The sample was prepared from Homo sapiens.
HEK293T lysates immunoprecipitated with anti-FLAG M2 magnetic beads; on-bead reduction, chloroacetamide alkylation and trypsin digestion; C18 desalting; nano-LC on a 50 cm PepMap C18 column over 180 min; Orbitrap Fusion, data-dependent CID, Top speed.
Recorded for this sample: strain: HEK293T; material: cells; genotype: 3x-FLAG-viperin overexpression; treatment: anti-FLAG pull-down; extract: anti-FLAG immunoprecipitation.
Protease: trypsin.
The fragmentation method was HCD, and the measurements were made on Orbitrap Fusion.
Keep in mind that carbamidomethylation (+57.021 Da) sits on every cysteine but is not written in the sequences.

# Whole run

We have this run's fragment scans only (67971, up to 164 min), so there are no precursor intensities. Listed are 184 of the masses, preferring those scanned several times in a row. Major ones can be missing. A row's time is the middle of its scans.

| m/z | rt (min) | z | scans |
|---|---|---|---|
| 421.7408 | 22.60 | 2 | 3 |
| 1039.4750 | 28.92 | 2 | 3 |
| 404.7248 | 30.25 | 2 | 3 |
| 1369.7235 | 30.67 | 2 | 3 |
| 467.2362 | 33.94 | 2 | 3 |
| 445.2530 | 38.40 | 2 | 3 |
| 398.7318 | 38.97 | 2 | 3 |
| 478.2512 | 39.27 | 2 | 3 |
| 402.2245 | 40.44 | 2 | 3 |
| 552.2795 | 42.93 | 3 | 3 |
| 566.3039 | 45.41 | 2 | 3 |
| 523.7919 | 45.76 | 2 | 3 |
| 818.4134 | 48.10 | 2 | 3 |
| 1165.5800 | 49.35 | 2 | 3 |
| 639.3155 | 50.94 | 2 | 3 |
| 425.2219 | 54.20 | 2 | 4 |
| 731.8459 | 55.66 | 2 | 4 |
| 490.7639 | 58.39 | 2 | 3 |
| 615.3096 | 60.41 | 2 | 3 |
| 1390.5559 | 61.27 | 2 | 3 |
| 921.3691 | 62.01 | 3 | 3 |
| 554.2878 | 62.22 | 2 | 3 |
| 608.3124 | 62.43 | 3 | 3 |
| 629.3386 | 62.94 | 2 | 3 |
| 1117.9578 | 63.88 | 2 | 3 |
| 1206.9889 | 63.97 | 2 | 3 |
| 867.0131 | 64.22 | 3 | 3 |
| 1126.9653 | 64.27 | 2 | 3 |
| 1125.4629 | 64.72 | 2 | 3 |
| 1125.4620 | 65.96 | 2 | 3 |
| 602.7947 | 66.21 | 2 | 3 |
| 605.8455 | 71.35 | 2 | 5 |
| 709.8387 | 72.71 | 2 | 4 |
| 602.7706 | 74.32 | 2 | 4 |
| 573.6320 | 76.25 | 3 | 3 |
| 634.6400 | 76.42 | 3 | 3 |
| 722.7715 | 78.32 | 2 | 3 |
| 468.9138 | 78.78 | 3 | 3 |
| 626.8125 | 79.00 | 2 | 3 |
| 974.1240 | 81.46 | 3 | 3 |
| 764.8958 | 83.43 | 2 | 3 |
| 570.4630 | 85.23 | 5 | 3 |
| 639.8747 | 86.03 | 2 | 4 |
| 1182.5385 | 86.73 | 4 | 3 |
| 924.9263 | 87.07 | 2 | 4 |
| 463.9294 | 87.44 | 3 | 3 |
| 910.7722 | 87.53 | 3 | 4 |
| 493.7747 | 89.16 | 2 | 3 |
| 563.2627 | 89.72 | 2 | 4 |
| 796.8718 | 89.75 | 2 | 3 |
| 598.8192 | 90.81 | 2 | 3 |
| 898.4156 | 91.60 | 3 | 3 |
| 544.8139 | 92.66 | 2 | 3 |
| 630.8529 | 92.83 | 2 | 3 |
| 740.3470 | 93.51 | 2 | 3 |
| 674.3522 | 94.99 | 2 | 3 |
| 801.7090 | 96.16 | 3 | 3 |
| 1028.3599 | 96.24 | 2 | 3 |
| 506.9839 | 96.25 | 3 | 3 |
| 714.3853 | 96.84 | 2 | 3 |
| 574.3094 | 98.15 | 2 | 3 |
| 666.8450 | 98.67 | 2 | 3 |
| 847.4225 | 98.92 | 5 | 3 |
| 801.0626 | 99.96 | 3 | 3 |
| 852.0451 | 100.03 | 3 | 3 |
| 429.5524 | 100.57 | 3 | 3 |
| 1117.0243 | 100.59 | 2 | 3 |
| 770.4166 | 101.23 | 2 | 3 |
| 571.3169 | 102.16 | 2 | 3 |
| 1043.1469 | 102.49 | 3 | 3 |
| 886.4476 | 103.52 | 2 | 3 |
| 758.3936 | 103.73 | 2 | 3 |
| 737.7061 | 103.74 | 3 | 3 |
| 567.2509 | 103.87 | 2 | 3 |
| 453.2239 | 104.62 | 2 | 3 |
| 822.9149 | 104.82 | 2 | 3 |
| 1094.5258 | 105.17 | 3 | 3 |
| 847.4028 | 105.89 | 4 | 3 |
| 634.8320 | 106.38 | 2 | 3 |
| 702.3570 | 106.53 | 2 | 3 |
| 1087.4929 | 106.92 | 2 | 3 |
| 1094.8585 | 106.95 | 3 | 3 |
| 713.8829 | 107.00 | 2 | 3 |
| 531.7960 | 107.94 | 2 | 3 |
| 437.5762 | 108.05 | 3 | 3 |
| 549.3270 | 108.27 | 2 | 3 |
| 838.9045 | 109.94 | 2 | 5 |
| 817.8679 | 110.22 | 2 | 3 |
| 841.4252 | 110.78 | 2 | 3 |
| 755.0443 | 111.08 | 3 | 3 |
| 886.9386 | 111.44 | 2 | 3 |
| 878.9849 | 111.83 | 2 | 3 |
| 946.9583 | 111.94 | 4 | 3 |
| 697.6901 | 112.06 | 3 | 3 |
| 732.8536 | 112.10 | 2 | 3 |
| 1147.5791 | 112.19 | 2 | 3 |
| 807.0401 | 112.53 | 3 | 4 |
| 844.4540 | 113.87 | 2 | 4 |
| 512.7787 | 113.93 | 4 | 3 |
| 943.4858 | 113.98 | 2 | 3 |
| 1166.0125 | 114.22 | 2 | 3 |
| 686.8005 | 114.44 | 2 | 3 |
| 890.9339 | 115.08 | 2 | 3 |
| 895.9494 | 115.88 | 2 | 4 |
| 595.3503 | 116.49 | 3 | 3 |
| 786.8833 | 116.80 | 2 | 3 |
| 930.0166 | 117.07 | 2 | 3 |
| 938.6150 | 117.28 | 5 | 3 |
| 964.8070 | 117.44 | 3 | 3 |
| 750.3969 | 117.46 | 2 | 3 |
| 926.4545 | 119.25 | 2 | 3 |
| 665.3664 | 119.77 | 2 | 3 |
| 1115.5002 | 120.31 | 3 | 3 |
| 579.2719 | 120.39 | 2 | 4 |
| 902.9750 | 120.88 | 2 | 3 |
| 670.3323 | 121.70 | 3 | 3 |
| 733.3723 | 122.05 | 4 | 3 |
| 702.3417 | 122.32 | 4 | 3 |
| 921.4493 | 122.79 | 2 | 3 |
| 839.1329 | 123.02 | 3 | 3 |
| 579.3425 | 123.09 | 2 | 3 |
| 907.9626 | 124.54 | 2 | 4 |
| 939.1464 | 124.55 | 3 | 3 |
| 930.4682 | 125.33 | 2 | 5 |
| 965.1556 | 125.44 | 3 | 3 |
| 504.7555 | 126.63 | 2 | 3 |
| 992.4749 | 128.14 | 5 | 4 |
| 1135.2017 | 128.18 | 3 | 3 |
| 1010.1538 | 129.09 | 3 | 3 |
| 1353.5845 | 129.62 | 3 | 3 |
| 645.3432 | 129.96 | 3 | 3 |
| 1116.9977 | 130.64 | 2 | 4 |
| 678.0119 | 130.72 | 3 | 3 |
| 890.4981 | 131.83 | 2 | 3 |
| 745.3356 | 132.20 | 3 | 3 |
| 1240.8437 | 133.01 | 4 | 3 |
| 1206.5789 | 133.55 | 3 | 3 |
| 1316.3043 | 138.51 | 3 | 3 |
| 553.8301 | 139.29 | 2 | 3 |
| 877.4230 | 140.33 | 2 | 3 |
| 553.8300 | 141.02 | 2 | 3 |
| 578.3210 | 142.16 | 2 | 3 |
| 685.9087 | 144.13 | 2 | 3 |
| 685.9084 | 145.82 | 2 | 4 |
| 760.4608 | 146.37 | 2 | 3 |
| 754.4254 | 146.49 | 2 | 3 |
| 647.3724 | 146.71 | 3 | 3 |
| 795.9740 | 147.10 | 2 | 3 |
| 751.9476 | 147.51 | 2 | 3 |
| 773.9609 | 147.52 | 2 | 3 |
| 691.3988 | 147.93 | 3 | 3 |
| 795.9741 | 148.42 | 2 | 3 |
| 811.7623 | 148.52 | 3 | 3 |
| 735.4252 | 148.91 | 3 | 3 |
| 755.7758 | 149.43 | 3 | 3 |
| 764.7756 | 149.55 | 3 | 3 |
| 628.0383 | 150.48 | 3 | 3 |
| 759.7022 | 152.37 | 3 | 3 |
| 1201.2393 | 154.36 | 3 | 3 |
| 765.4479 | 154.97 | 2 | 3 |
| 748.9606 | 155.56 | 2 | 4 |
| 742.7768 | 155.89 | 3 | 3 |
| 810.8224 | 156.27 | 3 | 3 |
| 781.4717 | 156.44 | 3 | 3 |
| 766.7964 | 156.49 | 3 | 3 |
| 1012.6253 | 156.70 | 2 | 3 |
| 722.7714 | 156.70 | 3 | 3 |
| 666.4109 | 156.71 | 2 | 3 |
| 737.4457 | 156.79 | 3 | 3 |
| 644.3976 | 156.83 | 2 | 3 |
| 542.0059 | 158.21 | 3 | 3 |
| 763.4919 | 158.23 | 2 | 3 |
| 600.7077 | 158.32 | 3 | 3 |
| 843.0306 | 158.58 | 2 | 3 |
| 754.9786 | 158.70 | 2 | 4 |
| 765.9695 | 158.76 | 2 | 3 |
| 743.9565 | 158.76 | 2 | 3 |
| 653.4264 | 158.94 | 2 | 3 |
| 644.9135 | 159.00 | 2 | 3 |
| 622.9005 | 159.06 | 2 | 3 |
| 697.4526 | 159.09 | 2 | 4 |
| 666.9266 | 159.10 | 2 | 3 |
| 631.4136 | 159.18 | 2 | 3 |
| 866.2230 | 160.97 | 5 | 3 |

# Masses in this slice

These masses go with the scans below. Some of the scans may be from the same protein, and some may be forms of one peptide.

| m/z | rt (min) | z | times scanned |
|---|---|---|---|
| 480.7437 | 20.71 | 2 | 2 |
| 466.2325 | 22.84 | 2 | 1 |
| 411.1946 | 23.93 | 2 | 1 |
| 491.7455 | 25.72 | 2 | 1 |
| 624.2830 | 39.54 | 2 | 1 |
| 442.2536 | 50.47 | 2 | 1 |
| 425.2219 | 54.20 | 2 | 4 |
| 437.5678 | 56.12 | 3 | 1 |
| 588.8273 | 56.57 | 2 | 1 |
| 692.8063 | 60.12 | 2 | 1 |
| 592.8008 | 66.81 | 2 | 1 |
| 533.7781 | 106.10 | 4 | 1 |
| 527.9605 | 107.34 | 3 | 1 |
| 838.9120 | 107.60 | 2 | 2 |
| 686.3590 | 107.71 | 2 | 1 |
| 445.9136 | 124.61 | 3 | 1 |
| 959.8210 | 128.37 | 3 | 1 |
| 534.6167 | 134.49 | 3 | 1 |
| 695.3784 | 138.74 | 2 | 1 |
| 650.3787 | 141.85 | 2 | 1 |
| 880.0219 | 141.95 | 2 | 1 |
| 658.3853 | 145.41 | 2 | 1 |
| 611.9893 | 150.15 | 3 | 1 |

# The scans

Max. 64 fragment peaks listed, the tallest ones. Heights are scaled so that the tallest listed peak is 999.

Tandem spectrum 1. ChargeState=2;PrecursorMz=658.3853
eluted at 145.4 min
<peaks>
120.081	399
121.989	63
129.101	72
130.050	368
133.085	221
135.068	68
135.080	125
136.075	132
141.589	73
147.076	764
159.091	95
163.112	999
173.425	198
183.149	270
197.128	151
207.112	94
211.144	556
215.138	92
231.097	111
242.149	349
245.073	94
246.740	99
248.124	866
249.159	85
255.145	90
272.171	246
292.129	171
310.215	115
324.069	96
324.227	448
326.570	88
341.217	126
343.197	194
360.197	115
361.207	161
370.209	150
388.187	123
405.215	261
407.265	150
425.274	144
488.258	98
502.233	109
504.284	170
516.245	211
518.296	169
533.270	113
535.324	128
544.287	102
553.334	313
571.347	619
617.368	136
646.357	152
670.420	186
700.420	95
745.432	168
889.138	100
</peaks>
Rank 1: GALQYLVPILTQ, probability 0.99
Annotation:
<peaks>
120.081	399 ?
121.989	63 ?
129.101	72 ?
130.050	368 y1-NH3
133.085	221 ?
135.068	68 ?
135.080	125 ?
136.075	132 Y immonium
141.589	73 ?
147.076	764 y1
159.091	95 ?
163.112	999 ?
173.425	198 ?
183.149	270 internal PI-CO
197.128	151 internal VP
207.112	94 ?
211.144	556 internal PI
215.138	92 internal LT
231.097	111 y2-NH3
242.149	349 b3
245.073	94 ?
246.740	99 ?
248.124	866 y2
249.159	85 ?
255.145	90 ?
272.171	246 ?
292.129	171 internal QY
310.215	115 internal LVP
324.069	96 ?
324.227	448 internal PIL
326.570	88 ?
341.217	126 ?
343.197	194 y3-H2O
360.197	115 ?
361.207	161 y3
370.209	150 b4
388.187	123 ?
405.215	261 internal LQY
407.265	150 ?
425.274	144 internal PILT
488.258	98 ?
502.233	109 ?
504.284	170 internal QYLV
516.245	211 b5-NH3
518.296	169 internal LQYL
533.270	113 b5
535.324	128 ?
544.287	102 ?
553.334	313 y5-H2O
571.347	619 y5
617.368	136 ?
646.357	152 b6
670.420	186 y6
700.420	95 ?
745.432	168 b7
889.138	100 ?
</peaks>

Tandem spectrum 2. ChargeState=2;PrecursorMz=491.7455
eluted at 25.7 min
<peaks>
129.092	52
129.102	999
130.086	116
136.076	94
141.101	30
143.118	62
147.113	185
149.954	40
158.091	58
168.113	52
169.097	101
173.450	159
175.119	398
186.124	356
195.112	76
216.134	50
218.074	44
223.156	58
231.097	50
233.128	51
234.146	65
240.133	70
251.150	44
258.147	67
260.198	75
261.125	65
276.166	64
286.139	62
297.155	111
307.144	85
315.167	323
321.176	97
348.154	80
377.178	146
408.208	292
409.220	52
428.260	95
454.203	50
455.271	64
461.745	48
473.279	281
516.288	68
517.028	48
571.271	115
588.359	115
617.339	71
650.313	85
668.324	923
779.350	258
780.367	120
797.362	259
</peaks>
Rank 1: GKEPYSSSK, probability 0.99
Annotation:
<peaks>
129.092	52 ?
129.102	999 y1-H2O
130.086	116 y1-NH3
136.076	94 Y immonium
141.101	30 ?
143.118	62 ?
147.113	185 y1
149.954	40 ?
158.091	58 ?
168.113	52 b2-H2O
169.097	101 b2-NH3
173.450	159 ?
175.119	398 ?
186.124	356 b2
195.112	76 ?
216.134	50 y2-H2O
218.074	44 ?
223.156	58 ?
231.097	50 ?
233.128	51 internal PY-CO
234.146	65 y2
240.133	70 internal KE-H2O
251.150	44 ?
258.147	67 internal KE
260.198	75 ?
261.125	65 internal PY
276.166	64 ?
286.139	62 y5++
297.155	111 b3-H2O
307.144	85 ?
315.167	323 b3
321.176	97 y3
348.154	80 internal PYS
377.178	146 ?
408.208	292 y4
409.220	52 ?
428.260	95 ?
454.203	50 ?
455.271	64 ?
461.745	48 ?
473.279	281 ?
516.288	68 ?
517.028	48 ?
571.271	115 y5
588.359	115 ?
617.339	71 ?
650.313	85 y6-H2O
668.324	923 y6
779.350	258 y7-H2O
780.367	120 ?
797.362	259 y7
</peaks>

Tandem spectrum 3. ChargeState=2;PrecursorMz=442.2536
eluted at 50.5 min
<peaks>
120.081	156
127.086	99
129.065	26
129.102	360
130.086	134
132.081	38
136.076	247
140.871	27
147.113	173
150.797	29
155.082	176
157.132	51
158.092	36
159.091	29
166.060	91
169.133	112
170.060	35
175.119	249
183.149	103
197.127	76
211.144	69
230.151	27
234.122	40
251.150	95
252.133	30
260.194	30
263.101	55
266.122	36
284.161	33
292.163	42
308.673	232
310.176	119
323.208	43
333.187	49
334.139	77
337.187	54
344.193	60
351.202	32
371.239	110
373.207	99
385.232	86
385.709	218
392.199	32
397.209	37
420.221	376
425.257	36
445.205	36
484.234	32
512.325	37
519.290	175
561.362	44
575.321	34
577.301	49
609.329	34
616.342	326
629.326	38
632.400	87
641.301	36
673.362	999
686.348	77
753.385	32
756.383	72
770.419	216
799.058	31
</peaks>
Rank 1: LPGPVSSAR, probability 0.99
Annotation:
<peaks>
120.081	156 ?
127.086	99 internal PG-CO
129.065	26 ?
129.102	360 ?
130.086	134 ?
132.081	38 ?
136.076	247 ?
140.871	27 ?
147.113	173 ?
150.797	29 ?
155.082	176 internal PG
157.132	51 ?
158.092	36 y1-NH3
159.091	29 ?
166.060	91 ?
169.133	112 internal PV-CO
170.060	35 ?
175.119	249 y1
183.149	103 a2
197.127	76 internal PV
211.144	69 b2
230.151	27 ?
234.122	40 ?
251.150	95 ?
252.133	30 internal PGP
260.194	30 ?
263.101	55 ?
266.122	36 ?
284.161	33 internal PVS
292.163	42 ?
308.673	232 y6++
310.176	119 ?
323.208	43 ?
333.187	49 y3
334.139	77 ?
337.187	54 y7++
344.193	60 ?
351.202	32 internal PGPV
371.239	110 ?
373.207	99 ?
385.232	86 ?
385.709	218 y8++
392.199	32 ?
397.209	37 ?
420.221	376 y4
425.257	36 ?
445.205	36 ?
484.234	32 ?
512.325	37 ?
519.290	175 y5
561.362	44 ?
575.321	34 ?
577.301	49 ?
609.329	34 ?
616.342	326 y6
629.326	38 ?
632.400	87 ?
641.301	36 ?
673.362	999 y7
686.348	77 ?
753.385	32 y8-NH3
756.383	72 ?
770.419	216 y8
799.058	31 ?
</peaks>

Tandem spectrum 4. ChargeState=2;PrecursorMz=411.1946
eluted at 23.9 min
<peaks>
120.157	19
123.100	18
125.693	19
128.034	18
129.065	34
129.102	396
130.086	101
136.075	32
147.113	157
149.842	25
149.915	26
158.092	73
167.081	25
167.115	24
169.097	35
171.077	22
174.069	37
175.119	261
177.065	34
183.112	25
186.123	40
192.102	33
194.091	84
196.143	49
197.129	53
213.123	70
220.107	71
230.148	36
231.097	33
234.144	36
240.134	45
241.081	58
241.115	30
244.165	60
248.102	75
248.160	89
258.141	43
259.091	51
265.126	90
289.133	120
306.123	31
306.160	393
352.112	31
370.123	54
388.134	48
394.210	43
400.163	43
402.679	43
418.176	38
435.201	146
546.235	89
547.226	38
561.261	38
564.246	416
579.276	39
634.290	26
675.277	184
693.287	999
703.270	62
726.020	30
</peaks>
Rank 1: KGNMDEK, probability 0.75 / none of these, probability 0.25
Annotation:
<peaks>
120.157	19 ?
123.100	18 ?
125.693	19 ?
128.034	18 ?
129.065	34 ?
129.102	396 y1-H2O
130.086	101 y1-NH3
136.075	32 ?
147.113	157 y1
149.842	25 ?
149.915	26 ?
158.092	73 ?
167.081	25 ?
167.115	24 ?
169.097	35 b2-NH3
171.077	22 ?
174.069	37 ?
175.119	261 ?
177.065	34 ?
183.112	25 ?
186.123	40 b2
192.102	33 ?
194.091	84 ?
196.143	49 ?
197.129	53 ?
213.123	70 ?
220.107	71 ?
230.148	36 ?
231.097	33 ?
234.144	36 ?
240.134	45 ?
241.081	58 ?
241.115	30 ?
244.165	60 ?
248.102	75 ?
248.160	89 ?
258.141	43 y2-H2O
259.091	51 ?
265.126	90 ?
289.133	120 ?
306.123	31 ?
306.160	393 ?
352.112	31 ?
370.123	54 ?
388.134	48 ?
394.210	43 ?
400.163	43 ?
402.679	43 precursor-NH3++
418.176	38 ?
435.201	146 ?
546.235	89 b5
547.226	38 ?
561.261	38 ?
564.246	416 ?
579.276	39 ?
634.290	26 ?
675.277	184 b6
693.287	999 y6
703.270	62 ?
726.020	30 ?
</peaks>

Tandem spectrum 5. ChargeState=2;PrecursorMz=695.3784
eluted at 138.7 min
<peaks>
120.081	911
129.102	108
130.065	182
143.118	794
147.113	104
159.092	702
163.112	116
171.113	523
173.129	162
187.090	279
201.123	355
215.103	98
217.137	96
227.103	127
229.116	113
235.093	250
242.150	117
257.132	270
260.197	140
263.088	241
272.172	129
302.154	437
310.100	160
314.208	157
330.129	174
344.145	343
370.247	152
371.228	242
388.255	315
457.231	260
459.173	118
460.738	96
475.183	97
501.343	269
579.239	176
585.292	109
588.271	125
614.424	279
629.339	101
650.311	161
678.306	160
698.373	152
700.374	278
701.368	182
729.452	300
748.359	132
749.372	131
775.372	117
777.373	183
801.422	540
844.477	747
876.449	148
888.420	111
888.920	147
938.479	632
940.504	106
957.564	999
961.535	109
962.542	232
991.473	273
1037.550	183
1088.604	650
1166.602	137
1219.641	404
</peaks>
Rank 1: AVMMLDDLLQLK, probability 0.99
Annotation:
<peaks>
120.081	911 ?
129.102	108 y1-H2O
130.065	182 ?
143.118	794 a2
147.113	104 y1
159.092	702 ?
163.112	116 ?
171.113	523 b2
173.129	162 ?
187.090	279 ?
201.123	355 ?
215.103	98 ?
217.137	96 ?
227.103	127 ?
229.116	113 ?
235.093	250 ?
242.150	117 ?
257.132	270 ?
260.197	140 y2
263.088	241 ?
272.172	129 ?
302.154	437 b3
310.100	160 ?
314.208	157 ?
330.129	174 ?
344.145	343 internal LDD
370.247	152 y3-H2O
371.228	242 y3-NH3
388.255	315 y3
457.231	260 internal LDDL
459.173	118 ?
460.738	96 ?
475.183	97 internal MLDD
501.343	269 y4
579.239	176 ?
585.292	109 ?
588.271	125 ?
614.424	279 y5
629.339	101 ?
650.311	161 ?
678.306	160 ?
698.373	152 ?
700.374	278 ?
701.368	182 ?
729.452	300 y6
748.359	132 ?
749.372	131 ?
775.372	117 ?
777.373	183 ?
801.422	540 ?
844.477	747 y7
876.449	148 ?
888.420	111 ?
888.920	147 ?
938.479	632 ?
940.504	106 ?
957.564	999 y8
961.535	109 ?
962.542	232 ?
991.473	273 ?
1037.550	183 ?
1088.604	650 y9
1166.602	137 ?
1219.641	404 y10
</peaks>

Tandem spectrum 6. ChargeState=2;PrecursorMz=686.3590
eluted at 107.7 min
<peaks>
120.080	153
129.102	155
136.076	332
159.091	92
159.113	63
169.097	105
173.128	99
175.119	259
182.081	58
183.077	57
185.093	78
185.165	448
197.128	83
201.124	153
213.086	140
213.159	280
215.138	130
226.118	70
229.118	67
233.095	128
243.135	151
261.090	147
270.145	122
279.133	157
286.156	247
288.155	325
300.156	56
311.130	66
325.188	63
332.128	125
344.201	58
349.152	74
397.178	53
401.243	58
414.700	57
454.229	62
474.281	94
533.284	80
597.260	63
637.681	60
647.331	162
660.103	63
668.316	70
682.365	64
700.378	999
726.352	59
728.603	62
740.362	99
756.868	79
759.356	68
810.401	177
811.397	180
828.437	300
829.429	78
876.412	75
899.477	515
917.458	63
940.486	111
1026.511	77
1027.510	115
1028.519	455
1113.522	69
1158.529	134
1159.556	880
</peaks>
Rank 1: LVMEAQPEWLR, probability 0.99
Annotation:
<peaks>
120.080	153 ?
129.102	155 ?
136.076	332 ?
159.091	92 W immonium
159.113	63 ?
169.097	105 ?
173.128	99 ?
175.119	259 y1
182.081	58 ?
183.077	57 ?
185.093	78 ?
185.165	448 a2
197.128	83 ?
201.124	153 ?
213.086	140 ?
213.159	280 b2
215.138	130 ?
226.118	70 internal QP
229.118	67 ?
233.095	128 internal ME-CO
243.135	151 ?
261.090	147 internal ME
270.145	122 ?
279.133	157 ?
286.156	247 ?
288.155	325 ?
300.156	56 ?
311.130	66 ?
325.188	63 ?
332.128	125 internal MEA
344.201	58 b3
349.152	74 ?
397.178	53 ?
401.243	58 ?
414.700	57 ?
454.229	62 ?
474.281	94 y3
533.284	80 ?
597.260	63 ?
637.681	60 ?
647.331	162 ?
660.103	63 ?
668.316	70 ?
682.365	64 y5-H2O
700.378	999 y5
726.352	59 ?
728.603	62 ?
740.362	99 ?
756.868	79 ?
759.356	68 ?
810.401	177 ?
811.397	180 ?
828.437	300 y6
829.429	78 ?
876.412	75 ?
899.477	515 y7
917.458	63 ?
940.486	111 ?
1026.511	77 ?
1027.510	115 ?
1028.519	455 y8
1113.522	69 ?
1158.529	134 ?
1159.556	880 y9
</peaks>

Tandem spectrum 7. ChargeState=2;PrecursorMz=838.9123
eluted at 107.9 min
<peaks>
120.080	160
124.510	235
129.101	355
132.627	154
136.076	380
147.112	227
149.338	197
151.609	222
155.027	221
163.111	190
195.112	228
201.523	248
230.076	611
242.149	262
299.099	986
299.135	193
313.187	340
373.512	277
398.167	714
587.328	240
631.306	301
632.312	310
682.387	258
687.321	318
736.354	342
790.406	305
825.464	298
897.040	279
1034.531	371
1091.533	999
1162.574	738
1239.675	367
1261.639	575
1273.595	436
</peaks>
Rank 1: NDSVVAGGGAIEMELSK, probability 0.90
Annotation:
<peaks>
120.080	160 ?
124.510	235 ?
129.101	355 y1-H2O
132.627	154 ?
136.076	380 ?
147.112	227 y1
149.338	197 ?
151.609	222 ?
155.027	221 ?
163.111	190 ?
195.112	228 ?
201.523	248 ?
230.076	611 b2
242.149	262 internal GAI
299.099	986 b3-H2O
299.135	193 ?
313.187	340 ?
373.512	277 ?
398.167	714 b4-H2O
587.328	240 ?
631.306	301 ?
632.312	310 ?
682.387	258 ?
687.321	318 ?
736.354	342 y6
790.406	305 ?
825.464	298 ?
897.040	279 ?
1034.531	371 ?
1091.533	999 y11
1162.574	738 y12
1239.675	367 ?
1261.639	575 y13
1273.595	436 ?
</peaks>

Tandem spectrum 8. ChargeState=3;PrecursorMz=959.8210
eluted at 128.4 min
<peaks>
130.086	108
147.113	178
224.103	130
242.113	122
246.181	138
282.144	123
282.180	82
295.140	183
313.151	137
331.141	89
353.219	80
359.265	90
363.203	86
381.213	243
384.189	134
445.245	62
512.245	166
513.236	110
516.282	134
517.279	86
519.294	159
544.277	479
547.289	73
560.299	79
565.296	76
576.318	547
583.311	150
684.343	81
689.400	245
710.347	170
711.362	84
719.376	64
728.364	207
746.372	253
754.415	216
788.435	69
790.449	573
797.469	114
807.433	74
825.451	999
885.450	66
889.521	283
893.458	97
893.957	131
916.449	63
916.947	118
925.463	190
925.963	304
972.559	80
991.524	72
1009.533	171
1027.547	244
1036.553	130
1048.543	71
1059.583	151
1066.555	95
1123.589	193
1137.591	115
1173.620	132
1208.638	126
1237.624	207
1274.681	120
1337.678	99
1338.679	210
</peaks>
Rank 1: TTPPSVYPLAPGSAAQTNSM[+15.9949]VTLGCLVK with an M+1 precursor, probability 0.90
Annotation:
<peaks>
130.086	108 y1-NH3
147.113	178 y1
224.103	130 internal PGS-H2O
242.113	122 internal PGS
246.181	138 y2
282.144	123 b3-H2O
282.180	82 internal PLA
295.140	183 ?
313.151	137 internal APGS
331.141	89 internal LGC
353.219	80 ?
359.265	90 y3
363.203	86 ?
381.213	243 internal PPSV
384.189	134 internal PGSAA
445.245	62 internal YPLA
512.245	166 internal PGSAAQ
513.236	110 ?
516.282	134 ?
517.279	86 ?
519.294	159 y4
544.277	479 internal PPSVY
547.289	73 ?
560.299	79 ?
565.296	76 b6-H2O
576.318	547 y5
583.311	150 b6
684.343	81 ?
689.400	245 y6
710.347	170 ?
711.362	84 ?
719.376	64 ?
728.364	207 b7-H2O
746.372	253 b7
754.415	216 ?
788.435	69 ?
790.449	573 y7
797.469	114 ?
807.433	74 ?
825.451	999 ?
885.450	66 ?
889.521	283 y8
893.458	97 y18-CH4SO++
893.957	131 y18-CH4SO++ iso1
916.449	63 y18-H2O++
916.947	118 y18-NH3++
925.463	190 y18++
925.963	304 y18++ iso1
972.559	80 y9-CH4SO
991.524	72 ?
1009.533	171 b10-H2O
1027.547	244 b10
1036.553	130 y9
1048.543	71 ?
1059.583	151 y10-CH4SO
1066.555	95 ?
1123.589	193 y10
1137.591	115 ?
1173.620	132 ?
1208.638	126 ?
1237.624	207 y11
1274.681	120 y12-CH4SO
1337.678	99 y26++
1338.679	210 y12
</peaks>

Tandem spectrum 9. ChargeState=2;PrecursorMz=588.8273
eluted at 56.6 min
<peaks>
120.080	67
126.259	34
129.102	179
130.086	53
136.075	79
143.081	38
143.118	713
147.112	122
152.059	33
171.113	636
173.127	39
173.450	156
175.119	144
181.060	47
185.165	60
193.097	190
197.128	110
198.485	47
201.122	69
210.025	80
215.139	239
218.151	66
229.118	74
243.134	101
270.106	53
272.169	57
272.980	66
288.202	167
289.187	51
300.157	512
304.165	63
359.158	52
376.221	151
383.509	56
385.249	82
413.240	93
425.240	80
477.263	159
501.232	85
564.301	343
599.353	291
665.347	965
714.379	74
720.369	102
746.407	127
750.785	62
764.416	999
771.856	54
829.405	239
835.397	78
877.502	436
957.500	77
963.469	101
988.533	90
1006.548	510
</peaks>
Rank 1: AVEIVTSTSAAK, probability 0.99
Annotation:
<peaks>
120.080	67 ?
126.259	34 ?
129.102	179 y1-H2O
130.086	53 y1-NH3
136.075	79 ?
143.081	38 internal AA
143.118	713 a2
147.112	122 y1
152.059	33 ?
171.113	636 b2
173.127	39 ?
173.450	156 ?
175.119	144 ?
181.060	47 ?
185.165	60 ?
193.097	190 ?
197.128	110 ?
198.485	47 ?
201.122	69 y2-NH3
210.025	80 ?
215.139	239 internal EI-CO
218.151	66 y2
229.118	74 internal VE
243.134	101 internal EI
270.106	53 ?
272.169	57 ?
272.980	66 ?
288.202	167 ?
289.187	51 y3
300.157	512 b3
304.165	63 ?
359.158	52 ?
376.221	151 y4
383.509	56 ?
385.249	82 ?
413.240	93 b4
425.240	80 ?
477.263	159 y5
501.232	85 ?
564.301	343 y6
599.353	291 ?
665.347	965 y7
714.379	74 ?
720.369	102 ?
746.407	127 y8-H2O
750.785	62 ?
764.416	999 y8
771.856	54 ?
829.405	239 ?
835.397	78 ?
877.502	436 y9
957.500	77 ?
963.469	101 ?
988.533	90 y10-H2O
1006.548	510 y10
</peaks>

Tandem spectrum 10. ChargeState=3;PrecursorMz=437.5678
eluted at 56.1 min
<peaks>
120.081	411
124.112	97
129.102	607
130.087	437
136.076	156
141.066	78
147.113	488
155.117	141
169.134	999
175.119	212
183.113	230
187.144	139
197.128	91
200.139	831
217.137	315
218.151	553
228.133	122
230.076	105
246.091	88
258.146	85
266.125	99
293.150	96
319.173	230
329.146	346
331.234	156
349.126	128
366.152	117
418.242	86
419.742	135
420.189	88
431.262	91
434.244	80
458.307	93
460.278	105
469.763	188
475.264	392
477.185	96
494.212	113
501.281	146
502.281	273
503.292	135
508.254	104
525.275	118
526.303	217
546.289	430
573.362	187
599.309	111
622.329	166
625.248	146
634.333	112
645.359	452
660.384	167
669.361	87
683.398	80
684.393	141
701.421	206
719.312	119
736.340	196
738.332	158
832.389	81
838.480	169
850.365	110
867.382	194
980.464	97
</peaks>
Rank 1: LMNNHQLELAK, probability 0.99
Annotation:
<peaks>
120.081	411 ?
124.112	97 ?
129.102	607 y1-H2O
130.087	437 y1-NH3
136.076	156 ?
141.066	78 ?
147.113	488 y1
155.117	141 ?
169.134	999 ?
175.119	212 ?
183.113	230 ?
187.144	139 ?
197.128	91 ?
200.139	831 y2-H2O
217.137	315 a2
218.151	553 y2
228.133	122 ?
230.076	105 ?
246.091	88 ?
258.146	85 ?
266.125	99 ?
293.150	96 ?
319.173	230 ?
329.146	346 ?
331.234	156 y3
349.126	128 ?
366.152	117 internal NNH
418.242	86 ?
419.742	135 y7++
420.189	88 ?
431.262	91 ?
434.244	80 ?
458.307	93 ?
460.278	105 y4
469.763	188 ?
475.264	392 ?
477.185	96 ?
494.212	113 internal NNHQ
501.281	146 ?
502.281	273 ?
503.292	135 ?
508.254	104 internal HQLE
525.275	118 y9-NH3++
526.303	217 ?
546.289	430 ?
573.362	187 y5
599.309	111 y10++
622.329	166 ?
625.248	146 ?
634.333	112 ?
645.359	452 ?
660.384	167 ?
669.361	87 ?
683.398	80 ?
684.393	141 y6-NH3
701.421	206 y6
719.312	119 ?
736.340	196 ?
738.332	158 b6
832.389	81 ?
838.480	169 y7
850.365	110 ?
867.382	194 ?
980.464	97 b8
</peaks>

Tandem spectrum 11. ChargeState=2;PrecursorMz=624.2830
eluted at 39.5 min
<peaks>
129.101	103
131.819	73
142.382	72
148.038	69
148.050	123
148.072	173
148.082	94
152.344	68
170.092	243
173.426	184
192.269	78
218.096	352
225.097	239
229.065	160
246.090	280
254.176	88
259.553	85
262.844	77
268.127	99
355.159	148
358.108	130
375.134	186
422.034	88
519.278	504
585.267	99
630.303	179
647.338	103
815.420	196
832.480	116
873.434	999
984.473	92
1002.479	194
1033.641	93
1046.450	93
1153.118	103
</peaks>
Rank 1: NMEPEQPSTSK, probability 0.90
Annotation:
<peaks>
129.101	103 y1-H2O
131.819	73 ?
142.382	72 ?
148.038	69 ?
148.050	123 ?
148.072	173 ?
148.082	94 ?
152.344	68 ?
170.092	243 ?
173.426	184 ?
192.269	78 ?
218.096	352 a2
225.097	239 ?
229.065	160 b2-NH3
246.090	280 b2
254.176	88 ?
259.553	85 ?
262.844	77 ?
268.127	99 ?
355.159	148 ?
358.108	130 b3-NH3
375.134	186 b3
422.034	88 ?
519.278	504 y5
585.267	99 ?
630.303	179 ?
647.338	103 y6
815.420	196 ?
832.480	116 ?
873.434	999 y8
984.473	92 y9-H2O
1002.479	194 y9
1033.641	93 ?
1046.450	93 ?
1153.118	103 ?
</peaks>

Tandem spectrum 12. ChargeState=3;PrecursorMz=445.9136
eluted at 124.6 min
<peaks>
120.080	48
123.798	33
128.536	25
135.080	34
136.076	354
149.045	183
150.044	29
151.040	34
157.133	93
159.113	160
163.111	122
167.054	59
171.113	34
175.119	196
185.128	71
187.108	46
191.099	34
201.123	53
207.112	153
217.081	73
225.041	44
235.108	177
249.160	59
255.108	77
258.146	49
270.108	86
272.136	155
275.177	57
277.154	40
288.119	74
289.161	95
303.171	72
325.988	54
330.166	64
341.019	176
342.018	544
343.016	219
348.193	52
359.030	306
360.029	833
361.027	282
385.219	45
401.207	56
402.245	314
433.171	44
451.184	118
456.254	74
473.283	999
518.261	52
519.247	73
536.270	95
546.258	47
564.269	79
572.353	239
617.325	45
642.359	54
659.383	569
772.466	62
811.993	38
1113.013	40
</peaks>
Rank 1: YATDLLSVALNR, probability 0.99
Annotation:
<peaks>
120.080	48 ?
123.798	33 ?
128.536	25 ?
135.080	34 ?
136.076	354 Y immonium
149.045	183 ?
150.044	29 ?
151.040	34 ?
157.133	93 internal AL-CO
159.113	160 internal SV-CO
163.111	122 ?
167.054	59 ?
171.113	34 internal VA
175.119	196 y1
185.128	71 internal AL
187.108	46 internal SV
191.099	34 ?
201.123	53 internal LS
207.112	153 a2
217.081	73 internal TD
225.041	44 ?
235.108	177 b2
249.160	59 ?
255.108	77 ?
258.146	49 internal SVA
270.108	86 internal ATD-H2O
272.136	155 y2-NH3
275.177	57 ?
277.154	40 ?
288.119	74 internal ATD
289.161	95 y2
303.171	72 ?
325.988	54 ?
330.166	64 internal TDL
341.019	176 ?
342.018	544 ?
343.016	219 ?
348.193	52 ?
359.030	306 ?
360.029	833 ?
361.027	282 ?
385.219	45 y3-NH3
401.207	56 ?
402.245	314 y3
433.171	44 b4-H2O
451.184	118 b4
456.254	74 y4-NH3
473.283	999 y4
518.261	52 ?
519.247	73 ?
536.270	95 a5
546.258	47 b5-H2O
564.269	79 b5
572.353	239 y5
617.325	45 ?
642.359	54 y6-NH3
659.383	569 y6
772.466	62 y7
811.993	38 ?
1113.013	40 ?
</peaks>

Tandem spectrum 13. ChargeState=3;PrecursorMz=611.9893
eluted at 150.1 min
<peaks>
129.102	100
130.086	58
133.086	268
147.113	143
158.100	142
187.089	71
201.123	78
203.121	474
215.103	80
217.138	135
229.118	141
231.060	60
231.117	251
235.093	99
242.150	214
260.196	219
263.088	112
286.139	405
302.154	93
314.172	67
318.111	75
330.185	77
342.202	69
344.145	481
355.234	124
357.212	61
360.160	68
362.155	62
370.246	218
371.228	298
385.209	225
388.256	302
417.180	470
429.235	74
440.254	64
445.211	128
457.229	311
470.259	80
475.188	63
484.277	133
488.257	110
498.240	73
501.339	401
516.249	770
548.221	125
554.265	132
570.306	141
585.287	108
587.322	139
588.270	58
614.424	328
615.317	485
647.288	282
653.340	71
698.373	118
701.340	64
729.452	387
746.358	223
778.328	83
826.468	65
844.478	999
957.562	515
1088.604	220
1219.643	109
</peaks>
Compared with scan 5, the neutral mass is about 444.20 Da heavier. The peaks in common include that scan's y3, y4, y5, y6, y7, y8, y9 and y10. Shifted by that mass: that scan's b2 to 615.317 (b6 here), b3 to 746.358 (b7 here).
Rank 1: MVVDAVMMLDDLLQLK, probability 0.99
Annotation:
<peaks>
129.102	100 y1-H2O
130.086	58 y1-NH3
133.086	268 ?
147.113	143 y1
158.100	142 ?
187.089	71 ?
201.123	78 internal LD-CO
203.121	474 a2
215.103	80 internal VD
217.138	135 ?
229.118	141 internal LD
231.060	60 internal DD
231.117	251 b2
235.093	99 internal MM-CO
242.150	214 internal LQ
260.196	219 y2
263.088	112 internal MM
286.139	405 internal VDA
302.154	93 internal AVM
314.172	67 internal VVD
318.111	75 ?
330.185	77 b3
342.202	69 internal DLL
344.145	481 internal LDD
355.234	124 internal LLQ
357.212	61 ?
360.160	68 internal MLD
362.155	62 internal VMM
370.246	218 y3-H2O
371.228	298 y3-NH3
385.209	225 internal VVDA
388.256	302 y3
417.180	470 internal DAVM
429.235	74 ?
440.254	64 ?
445.211	128 b4
457.229	311 internal LDDL
470.259	80 internal DLLQ
475.188	63 internal MLDD
484.277	133 ?
488.257	110 a5
498.240	73 b5-H2O
501.339	401 y4
516.249	770 b5
548.221	125 ?
554.265	132 ?
570.306	141 ?
585.287	108 ?
587.322	139 a6
588.270	58 ?
614.424	328 y5
615.317	485 b6
647.288	282 ?
653.340	71 ?
698.373	118 ?
701.340	64 ?
729.452	387 y6
746.358	223 b7
778.328	83 ?
826.468	65 y7-H2O
844.478	999 y7
957.562	515 y8
1088.604	220 y9
1219.643	109 y10
</peaks>

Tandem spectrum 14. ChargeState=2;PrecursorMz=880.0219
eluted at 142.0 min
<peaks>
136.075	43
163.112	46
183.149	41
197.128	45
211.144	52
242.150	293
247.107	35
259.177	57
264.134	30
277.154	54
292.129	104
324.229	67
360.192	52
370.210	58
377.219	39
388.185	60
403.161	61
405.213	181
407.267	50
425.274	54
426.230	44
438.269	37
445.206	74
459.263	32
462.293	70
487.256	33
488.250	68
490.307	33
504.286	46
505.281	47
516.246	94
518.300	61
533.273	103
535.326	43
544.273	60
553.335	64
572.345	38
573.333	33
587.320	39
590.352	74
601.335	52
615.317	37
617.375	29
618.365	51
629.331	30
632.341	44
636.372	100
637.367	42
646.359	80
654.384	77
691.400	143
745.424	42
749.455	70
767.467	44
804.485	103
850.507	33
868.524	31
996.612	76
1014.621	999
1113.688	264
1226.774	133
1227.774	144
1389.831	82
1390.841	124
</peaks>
Relative to scan 1, the neutral mass is about 443.27 Da heavier. The peaks in common include that scan's b3, b4, b5, b6 and b7. Moved by the same mass: that scan's y1 to 590.352 (y5 here), y2 to 691.400 (y6 here), y3 to 804.485 (y7 here), y5 to 1014.621 (y9 here), y6 to 1113.688 (y10 here).
Rank 1: GALQYLVPILTQTLTK, probability 0.99
Annotation:
<peaks>
136.075	43 Y immonium
163.112	46 ?
183.149	41 internal PI-CO
197.128	45 internal VP
211.144	52 internal PI
242.150	293 b3
247.107	35 ?
259.177	57 ?
264.134	30 internal QY-CO
277.154	54 internal YL
292.129	104 internal QY
324.229	67 internal PIL
360.192	52 ?
370.210	58 b4
377.219	39 ?
388.185	60 ?
403.161	61 ?
405.213	181 internal LQY
407.267	50 ?
425.274	54 internal PILT
426.230	44 ?
438.269	37 ?
445.206	74 ?
459.263	32 ?
462.293	70 y4
487.256	33 ?
488.250	68 ?
490.307	33 ?
504.286	46 internal QYLV
505.281	47 a5
516.246	94 b5-NH3
518.300	61 internal LQYL
533.273	103 b5
535.326	43 ?
544.273	60 ?
553.335	64 internal PILTQ
572.345	38 y5-H2O
573.333	33 ?
587.320	39 ?
590.352	74 y5
601.335	52 ?
615.317	37 ?
617.375	29 ?
618.365	51 a6
629.331	30 b6-NH3
632.341	44 ?
636.372	100 ?
637.367	42 ?
646.359	80 b6
654.384	77 internal PILTQT
691.400	143 y6
745.424	42 b7
749.455	70 ?
767.467	44 ?
804.485	103 y7
850.507	33 ?
868.524	31 ?
996.612	76 y9-H2O
1014.621	999 y9
1113.688	264 y10
1226.774	133 y11
1227.774	144 y11 iso1
1389.831	82 y12
1390.841	124 y12 iso1
</peaks>

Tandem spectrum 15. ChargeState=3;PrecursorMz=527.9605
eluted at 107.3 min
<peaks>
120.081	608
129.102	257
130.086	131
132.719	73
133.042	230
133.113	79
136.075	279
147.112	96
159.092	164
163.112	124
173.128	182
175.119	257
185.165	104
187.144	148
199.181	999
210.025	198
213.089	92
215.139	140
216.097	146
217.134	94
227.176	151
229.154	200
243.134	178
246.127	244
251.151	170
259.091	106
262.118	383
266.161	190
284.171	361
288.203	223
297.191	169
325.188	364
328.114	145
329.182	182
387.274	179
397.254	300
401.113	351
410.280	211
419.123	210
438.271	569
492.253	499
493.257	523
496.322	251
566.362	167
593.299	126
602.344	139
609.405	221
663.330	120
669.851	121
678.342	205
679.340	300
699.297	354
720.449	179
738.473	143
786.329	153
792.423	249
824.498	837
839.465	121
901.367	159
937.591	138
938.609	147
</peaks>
Rank 1: LIEECISQIVLHK, probability 0.99
Annotation:
<peaks>
120.081	608 ?
129.102	257 y1-H2O
130.086	131 y1-NH3
132.719	73 ?
133.042	230 C(cam) immonium
133.113	79 ?
136.075	279 ?
147.112	96 y1
159.092	164 ?
163.112	124 ?
173.128	182 ?
175.119	257 ?
185.165	104 ?
187.144	148 ?
199.181	999 a2
210.025	198 ?
213.089	92 ?
215.139	140 ?
216.097	146 ?
217.134	94 ?
227.176	151 b2
229.154	200 ?
243.134	178 ?
246.127	244 ?
251.151	170 ?
259.091	106 ?
262.118	383 ?
266.161	190 y2-H2O
284.171	361 y2
288.203	223 ?
297.191	169 ?
325.188	364 ?
328.114	145 ?
329.182	182 internal ISQ
387.274	179 ?
397.254	300 y3
401.113	351 internal EEC-H2O
410.280	211 ?
419.123	210 internal EEC
438.271	569 ?
492.253	499 ?
493.257	523 ?
496.322	251 y4
566.362	167 ?
593.299	126 ?
602.344	139 ?
609.405	221 y5
663.330	120 ?
669.851	121 ?
678.342	205 y11++
679.340	300 ?
699.297	354 ?
720.449	179 y6-NH3
738.473	143 ?
786.329	153 ?
792.423	249 ?
824.498	837 y7
839.465	121 ?
901.367	159 ?
937.591	138 y8
938.609	147 ?
</peaks>

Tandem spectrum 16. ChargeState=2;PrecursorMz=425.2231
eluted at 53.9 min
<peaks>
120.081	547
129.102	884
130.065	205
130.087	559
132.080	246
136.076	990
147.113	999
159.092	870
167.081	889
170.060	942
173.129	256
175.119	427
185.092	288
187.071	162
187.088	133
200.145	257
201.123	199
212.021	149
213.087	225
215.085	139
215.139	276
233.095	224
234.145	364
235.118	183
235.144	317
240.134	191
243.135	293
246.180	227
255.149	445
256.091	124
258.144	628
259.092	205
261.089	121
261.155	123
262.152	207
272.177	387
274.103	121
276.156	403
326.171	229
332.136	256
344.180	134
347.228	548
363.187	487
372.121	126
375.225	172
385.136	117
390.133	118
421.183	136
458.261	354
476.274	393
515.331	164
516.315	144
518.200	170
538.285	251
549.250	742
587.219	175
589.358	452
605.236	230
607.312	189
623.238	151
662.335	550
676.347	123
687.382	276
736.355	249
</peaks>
Rank 1: IEMELSK, probability 0.65 / EMLETVK, probability 0.35
Another sequence also explains some of the peaks.
Annotation (best match):
<peaks>
120.081	547 ?
129.102	884 y1-H2O
130.065	205 ?
130.087	559 y1-NH3
132.080	246 ?
136.076	990 ?
147.113	999 y1
159.092	870 ?
167.081	889 ?
170.060	942 ?
173.129	256 ?
175.119	427 ?
185.092	288 ?
187.071	162 ?
187.088	133 ?
200.145	257 ?
201.123	199 ?
212.021	149 ?
213.087	225 ?
215.085	139 ?
215.139	276 a2
233.095	224 ?
234.145	364 y2
235.118	183 ?
235.144	317 ?
240.134	191 ?
243.135	293 b2
246.180	227 ?
255.149	445 ?
256.091	124 ?
258.144	628 ?
259.092	205 ?
261.089	121 ?
261.155	123 ?
262.152	207 ?
272.177	387 ?
274.103	121 ?
276.156	403 ?
326.171	229 ?
332.136	256 ?
344.180	134 ?
347.228	548 y3
363.187	487 ?
372.121	126 ?
375.225	172 ?
385.136	117 ?
390.133	118 ?
421.183	136 ?
458.261	354 y4-H2O
476.274	393 y4
515.331	164 ?
516.315	144 ?
518.200	170 ?
538.285	251 ?
549.250	742 ?
587.219	175 ?
589.358	452 ?
605.236	230 ?
607.312	189 y5
623.238	151 ?
662.335	550 ?
676.347	123 ?
687.382	276 ?
736.355	249 y6
</peaks>

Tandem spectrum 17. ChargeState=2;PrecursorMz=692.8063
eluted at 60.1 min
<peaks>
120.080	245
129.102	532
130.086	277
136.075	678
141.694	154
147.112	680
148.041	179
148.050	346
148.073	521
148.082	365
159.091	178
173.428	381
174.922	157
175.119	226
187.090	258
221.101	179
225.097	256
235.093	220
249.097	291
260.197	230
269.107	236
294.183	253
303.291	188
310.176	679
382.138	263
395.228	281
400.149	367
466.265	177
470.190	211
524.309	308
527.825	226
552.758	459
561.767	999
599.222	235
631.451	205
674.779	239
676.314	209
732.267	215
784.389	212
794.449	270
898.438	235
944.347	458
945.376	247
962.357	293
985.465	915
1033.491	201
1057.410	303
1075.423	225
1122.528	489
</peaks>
Rank 1: MMHSNMETLYK, probability 0.99
Annotation:
<peaks>
120.080	245 ?
129.102	532 y1-H2O
130.086	277 y1-NH3
136.075	678 Y immonium
141.694	154 ?
147.112	680 y1
148.041	179 ?
148.050	346 ?
148.073	521 ?
148.082	365 ?
159.091	178 ?
173.428	381 ?
174.922	157 ?
175.119	226 ?
187.090	258 ?
221.101	179 ?
225.097	256 internal HS
235.093	220 a2
249.097	291 ?
260.197	230 ?
269.107	236 internal MH
294.183	253 ?
303.291	188 ?
310.176	679 y2
382.138	263 b3-H2O
395.228	281 ?
400.149	367 b3
466.265	177 ?
470.190	211 ?
524.309	308 y4
527.825	226 ?
552.758	459 y9-H2O++
561.767	999 y9++
599.222	235 ?
631.451	205 ?
674.779	239 ?
676.314	209 ?
732.267	215 b6
784.389	212 y6
794.449	270 ?
898.438	235 y7
944.347	458 b8-H2O
945.376	247 ?
962.357	293 b8
985.465	915 y8
1033.491	201 ?
1057.410	303 b9-H2O
1075.423	225 b9
1122.528	489 y9
</peaks>

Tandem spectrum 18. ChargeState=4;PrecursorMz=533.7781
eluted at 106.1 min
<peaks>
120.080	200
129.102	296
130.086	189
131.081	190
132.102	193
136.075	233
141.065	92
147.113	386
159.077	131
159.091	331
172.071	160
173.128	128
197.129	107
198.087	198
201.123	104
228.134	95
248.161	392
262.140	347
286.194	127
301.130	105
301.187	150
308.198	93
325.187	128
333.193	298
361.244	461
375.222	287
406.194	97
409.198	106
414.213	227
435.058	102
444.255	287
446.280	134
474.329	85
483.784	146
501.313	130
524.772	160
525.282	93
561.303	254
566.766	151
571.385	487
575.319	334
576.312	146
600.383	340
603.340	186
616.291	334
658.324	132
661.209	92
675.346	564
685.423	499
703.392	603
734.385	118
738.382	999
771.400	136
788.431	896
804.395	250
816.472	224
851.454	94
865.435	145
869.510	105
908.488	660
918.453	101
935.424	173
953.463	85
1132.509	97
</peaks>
Rank 1: unassigned

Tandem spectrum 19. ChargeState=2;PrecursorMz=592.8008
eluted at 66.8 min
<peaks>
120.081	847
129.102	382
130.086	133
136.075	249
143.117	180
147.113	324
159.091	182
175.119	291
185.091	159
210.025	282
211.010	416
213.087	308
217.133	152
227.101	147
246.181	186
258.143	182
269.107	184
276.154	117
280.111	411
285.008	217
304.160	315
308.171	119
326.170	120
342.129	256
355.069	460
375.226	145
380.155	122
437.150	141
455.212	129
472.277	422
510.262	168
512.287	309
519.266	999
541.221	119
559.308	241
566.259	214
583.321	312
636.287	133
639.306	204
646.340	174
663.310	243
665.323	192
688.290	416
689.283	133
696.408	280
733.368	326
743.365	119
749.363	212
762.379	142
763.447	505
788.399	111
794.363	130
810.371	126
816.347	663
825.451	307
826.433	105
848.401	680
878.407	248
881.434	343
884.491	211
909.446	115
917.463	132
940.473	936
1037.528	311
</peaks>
Rank 1: FPDELAHVEK, probability 0.99
Annotation:
<peaks>
120.081	847 F immonium
129.102	382 y1-H2O
130.086	133 y1-NH3
136.075	249 ?
143.117	180 ?
147.113	324 y1
159.091	182 ?
175.119	291 ?
185.091	159 ?
210.025	282 ?
211.010	416 ?
213.087	308 ?
217.133	152 a2
227.101	147 ?
246.181	186 ?
258.143	182 y2-H2O
269.107	184 ?
276.154	117 y2
280.111	411 ?
285.008	217 ?
304.160	315 ?
308.171	119 internal AHV
326.170	120 ?
342.129	256 internal PDE
355.069	460 ?
375.226	145 y3
380.155	122 ?
437.150	141 ?
455.212	129 internal PDEL
472.277	422 ?
510.262	168 y9-H2O++
512.287	309 y4
519.266	999 y9++
541.221	119 ?
559.308	241 ?
566.259	214 ?
583.321	312 y5
636.287	133 ?
639.306	204 ?
646.340	174 ?
663.310	243 internal PDELAH
665.323	192 ?
688.290	416 ?
689.283	133 ?
696.408	280 y6
733.368	326 ?
743.365	119 ?
749.363	212 ?
762.379	142 ?
763.447	505 ?
788.399	111 ?
794.363	130 ?
810.371	126 b7
816.347	663 ?
825.451	307 y7
826.433	105 ?
848.401	680 ?
878.407	248 ?
881.434	343 ?
884.491	211 ?
909.446	115 b8
917.463	132 ?
940.473	936 y8
1037.528	311 y9
</peaks>

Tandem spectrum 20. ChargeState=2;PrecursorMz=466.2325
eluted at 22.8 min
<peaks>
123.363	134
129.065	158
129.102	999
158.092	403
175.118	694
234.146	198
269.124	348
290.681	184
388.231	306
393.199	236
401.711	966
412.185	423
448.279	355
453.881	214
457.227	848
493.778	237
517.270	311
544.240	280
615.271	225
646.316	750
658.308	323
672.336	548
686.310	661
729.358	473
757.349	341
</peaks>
Rank 1: EREEAAAR, probability 0.99
Annotation:
<peaks>
123.363	134 ?
129.065	158 ?
129.102	999 ?
158.092	403 y1-NH3
175.118	694 y1
234.146	198 ?
269.124	348 b2-NH3
290.681	184 ?
388.231	306 y4
393.199	236 y7-NH3++
401.711	966 y7++
412.185	423 ?
448.279	355 ?
453.881	214 ?
457.227	848 precursor-H2O++
493.778	237 ?
517.270	311 y5
544.240	280 b4
615.271	225 b5
646.316	750 y6
658.308	323 ?
672.336	548 ?
686.310	661 b6
729.358	473 ?
757.349	341 b7
</peaks>

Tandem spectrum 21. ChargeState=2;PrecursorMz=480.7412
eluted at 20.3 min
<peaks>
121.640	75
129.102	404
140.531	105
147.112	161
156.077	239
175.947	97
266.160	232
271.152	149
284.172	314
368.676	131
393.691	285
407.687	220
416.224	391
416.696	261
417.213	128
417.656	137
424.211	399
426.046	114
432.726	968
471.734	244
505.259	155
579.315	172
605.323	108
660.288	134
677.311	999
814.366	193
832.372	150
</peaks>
Rank 1: RNPHGDHK, probability 0.95
Annotation:
<peaks>
121.640	75 ?
129.102	404 y1-H2O
140.531	105 ?
147.112	161 y1
156.077	239 ?
175.947	97 ?
266.160	232 y2-H2O
271.152	149 b2
284.172	314 y2
368.676	131 ?
393.691	285 y7-H2O++
407.687	220 b7++
416.224	391 ?
416.696	261 ?
417.213	128 ?
417.656	137 ?
424.211	399 ?
426.046	114 ?
432.726	968 ?
471.734	244 precursor-H2O++
505.259	155 b4
579.315	172 ?
605.323	108 ?
660.288	134 b6-NH3
677.311	999 b6
814.366	193 b7
832.372	150 ?
</peaks>

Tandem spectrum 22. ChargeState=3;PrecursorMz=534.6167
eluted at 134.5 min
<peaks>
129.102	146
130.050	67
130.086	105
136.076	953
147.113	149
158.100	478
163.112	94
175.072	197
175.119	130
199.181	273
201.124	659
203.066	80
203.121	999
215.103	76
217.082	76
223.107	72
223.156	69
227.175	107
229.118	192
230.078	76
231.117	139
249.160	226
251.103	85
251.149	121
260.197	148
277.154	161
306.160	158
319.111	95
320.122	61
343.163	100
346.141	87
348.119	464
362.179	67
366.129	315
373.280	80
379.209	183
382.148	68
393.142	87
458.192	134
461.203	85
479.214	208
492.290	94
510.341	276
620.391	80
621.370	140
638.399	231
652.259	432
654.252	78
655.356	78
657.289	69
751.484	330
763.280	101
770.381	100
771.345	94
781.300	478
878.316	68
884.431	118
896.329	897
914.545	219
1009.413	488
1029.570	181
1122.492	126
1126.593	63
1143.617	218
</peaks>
Rank 1: MVDLNDYLQHILK, probability 0.99
Annotation:
<peaks>
129.102	146 y1-H2O
130.050	67 ?
130.086	105 y1-NH3
136.076	953 Y immonium
147.113	149 y1
158.100	478 ?
163.112	94 ?
175.072	197 ?
175.119	130 ?
199.181	273 ?
201.124	659 ?
203.066	80 ?
203.121	999 a2
215.103	76 ?
217.082	76 ?
223.107	72 ?
223.156	69 ?
227.175	107 ?
229.118	192 ?
230.078	76 ?
231.117	139 b2
249.160	226 ?
251.103	85 ?
251.149	121 ?
260.197	148 y2
277.154	161 ?
306.160	158 ?
319.111	95 ?
320.122	61 ?
343.163	100 internal DLN
346.141	87 b3
348.119	464 ?
362.179	67 ?
366.129	315 ?
373.280	80 y3
379.209	183 internal LQH
382.148	68 ?
393.142	87 internal NDY
458.192	134 internal DLND
461.203	85 ?
479.214	208 ?
492.290	94 internal LQHI
510.341	276 y4
620.391	80 ?
621.370	140 y5-NH3
638.399	231 y5
652.259	432 ?
654.252	78 ?
655.356	78 ?
657.289	69 ?
751.484	330 y6
763.280	101 ?
770.381	100 ?
771.345	94 ?
781.300	478 ?
878.316	68 ?
884.431	118 ?
896.329	897 ?
914.545	219 y7
1009.413	488 ?
1029.570	181 y8
1122.492	126 ?
1126.593	63 y9-NH3
1143.617	218 y9
</peaks>

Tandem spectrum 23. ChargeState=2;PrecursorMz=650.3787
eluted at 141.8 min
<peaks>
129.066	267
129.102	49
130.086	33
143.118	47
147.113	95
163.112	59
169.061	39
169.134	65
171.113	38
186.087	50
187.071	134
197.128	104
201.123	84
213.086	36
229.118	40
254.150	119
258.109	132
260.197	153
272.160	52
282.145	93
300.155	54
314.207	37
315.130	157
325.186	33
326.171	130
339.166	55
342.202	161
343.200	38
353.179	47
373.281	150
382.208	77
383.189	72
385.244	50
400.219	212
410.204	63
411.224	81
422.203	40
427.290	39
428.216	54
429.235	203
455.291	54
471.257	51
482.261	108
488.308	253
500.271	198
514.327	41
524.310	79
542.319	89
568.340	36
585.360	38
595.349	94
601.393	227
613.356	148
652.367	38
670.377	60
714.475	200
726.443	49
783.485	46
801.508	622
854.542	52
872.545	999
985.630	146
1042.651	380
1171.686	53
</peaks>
Rank 1: GAEGLASLLDILK, probability 0.99
Annotation:
<peaks>
129.066	267 b2
129.102	49 y1-H2O
130.086	33 y1-NH3
143.118	47 internal GL-CO
147.113	95 y1
163.112	59 ?
169.061	39 internal EG-H2O
169.134	65 ?
171.113	38 internal GL
186.087	50 ?
187.071	134 internal EG
197.128	104 ?
201.123	84 internal SL
213.086	36 ?
229.118	40 internal LD
254.150	119 internal LAS-H2O
258.109	132 b3
260.197	153 y2
272.160	52 internal LAS
282.145	93 internal EGL-H2O
300.155	54 internal EGL
314.207	37 internal SLL
315.130	157 b4
325.186	33 ?
326.171	130 ?
339.166	55 ?
342.202	161 internal LLD
343.200	38 ?
353.179	47 ?
373.281	150 y3
382.208	77 ?
383.189	72 ?
385.244	50 internal LASL
400.219	212 a5
410.204	63 b5-H2O
411.224	81 ?
422.203	40 ?
427.290	39 ?
428.216	54 b5
429.235	203 internal SLLD
455.291	54 ?
471.257	51 ?
482.261	108 ?
488.308	253 y4
500.271	198 ?
514.327	41 ?
524.310	79 ?
542.319	89 ?
568.340	36 ?
585.360	38 ?
595.349	94 ?
601.393	227 y5
613.356	148 y12-NH3++
652.367	38 ?
670.377	60 ?
714.475	200 y6
726.443	49 ?
783.485	46 ?
801.508	622 y7
854.542	52 y8-H2O
872.545	999 y8
985.630	146 y9
1042.651	380 y10
1171.686	53 y11
</peaks>

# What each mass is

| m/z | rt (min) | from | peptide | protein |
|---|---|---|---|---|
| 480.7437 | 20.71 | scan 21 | RNPHGDHK | XRN1 |
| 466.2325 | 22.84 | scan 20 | EREEAAAR | BAZ1A |
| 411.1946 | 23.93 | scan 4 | KGNMDEK (uncertain) | ZNF638, if the peptide is right |
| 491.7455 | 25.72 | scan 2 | GKEPYSSSK | HSD17B7 |
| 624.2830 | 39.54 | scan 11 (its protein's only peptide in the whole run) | NMEPEQPSTSK | AVEN (rests on one peptide) |
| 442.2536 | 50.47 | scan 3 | LPGPVSSAR | C8orf33 |
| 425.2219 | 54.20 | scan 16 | IEMELSK (uncertain) | CCT7, if the peptide is right |
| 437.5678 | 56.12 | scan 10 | LMNNHQLELAK | ALG13 |
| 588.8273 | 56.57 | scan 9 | AVEIVTSTSAAK | ZNF638 |
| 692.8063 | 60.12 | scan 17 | MMHSNMETLYK | DIAPH1 |
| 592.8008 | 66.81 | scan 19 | FPDELAHVEK | DIAPH1 |
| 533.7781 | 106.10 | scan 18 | not assigned | - |
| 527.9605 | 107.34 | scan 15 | LIEECISQIVLHK | DIAPH1 |
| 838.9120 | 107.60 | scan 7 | NDSVVAGGGAIEMELSK | CCT7 |
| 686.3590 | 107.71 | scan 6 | LVMEAQPEWLR | BICD2 |
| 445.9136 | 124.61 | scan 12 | YATDLLSVALNR | HSD17B7 |
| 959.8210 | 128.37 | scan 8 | TTPPSVYPLAPGSAAQTNSM[+15.9949]VTLGCLVK with an M+1 precursor | - |
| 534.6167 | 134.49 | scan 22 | MVDLNDYLQHILK | COPB1 |
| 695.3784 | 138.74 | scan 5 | AVMMLDDLLQLK | CCT7 |
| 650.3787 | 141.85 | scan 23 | GAEGLASLLDILK | DIAPH1 |
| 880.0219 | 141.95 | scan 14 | GALQYLVPILTQTLTK | KPNB1 |
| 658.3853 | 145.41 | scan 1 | GALQYLVPILTQ | KPNB1 |
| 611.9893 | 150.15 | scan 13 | MVVDAVMMLDDLLQLK | CCT7 |

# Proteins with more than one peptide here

- Scans 1 and 14: 2 peptides of Importin subunit beta-1 (KPNB1, Q14974). These scans cover residues 317-332 of its 876 residues.
- Scans 2 and 12: 2 peptides of 3-keto-steroid reductase/17-beta-hydroxysteroid dehydrogenase 7 (HSD17B7, P56937). These scans cover residues 189-209 of its 341 residues.
- Scans 5, 7 and 13: 3 peptides of T-complex protein 1 subunit eta (CCT7, Q99832). These scans cover residues 178-193 and 402-418 of its 543 residues. Scan 16 may belong here too.
- Scans 15, 17, 19 and 23: 4 peptides of Protein diaphanous homolog 1 (DIAPH1, O60610). These scans cover residues 184-196, 433-445, 1037-1046 and 1106-1116 of its 1272 residues.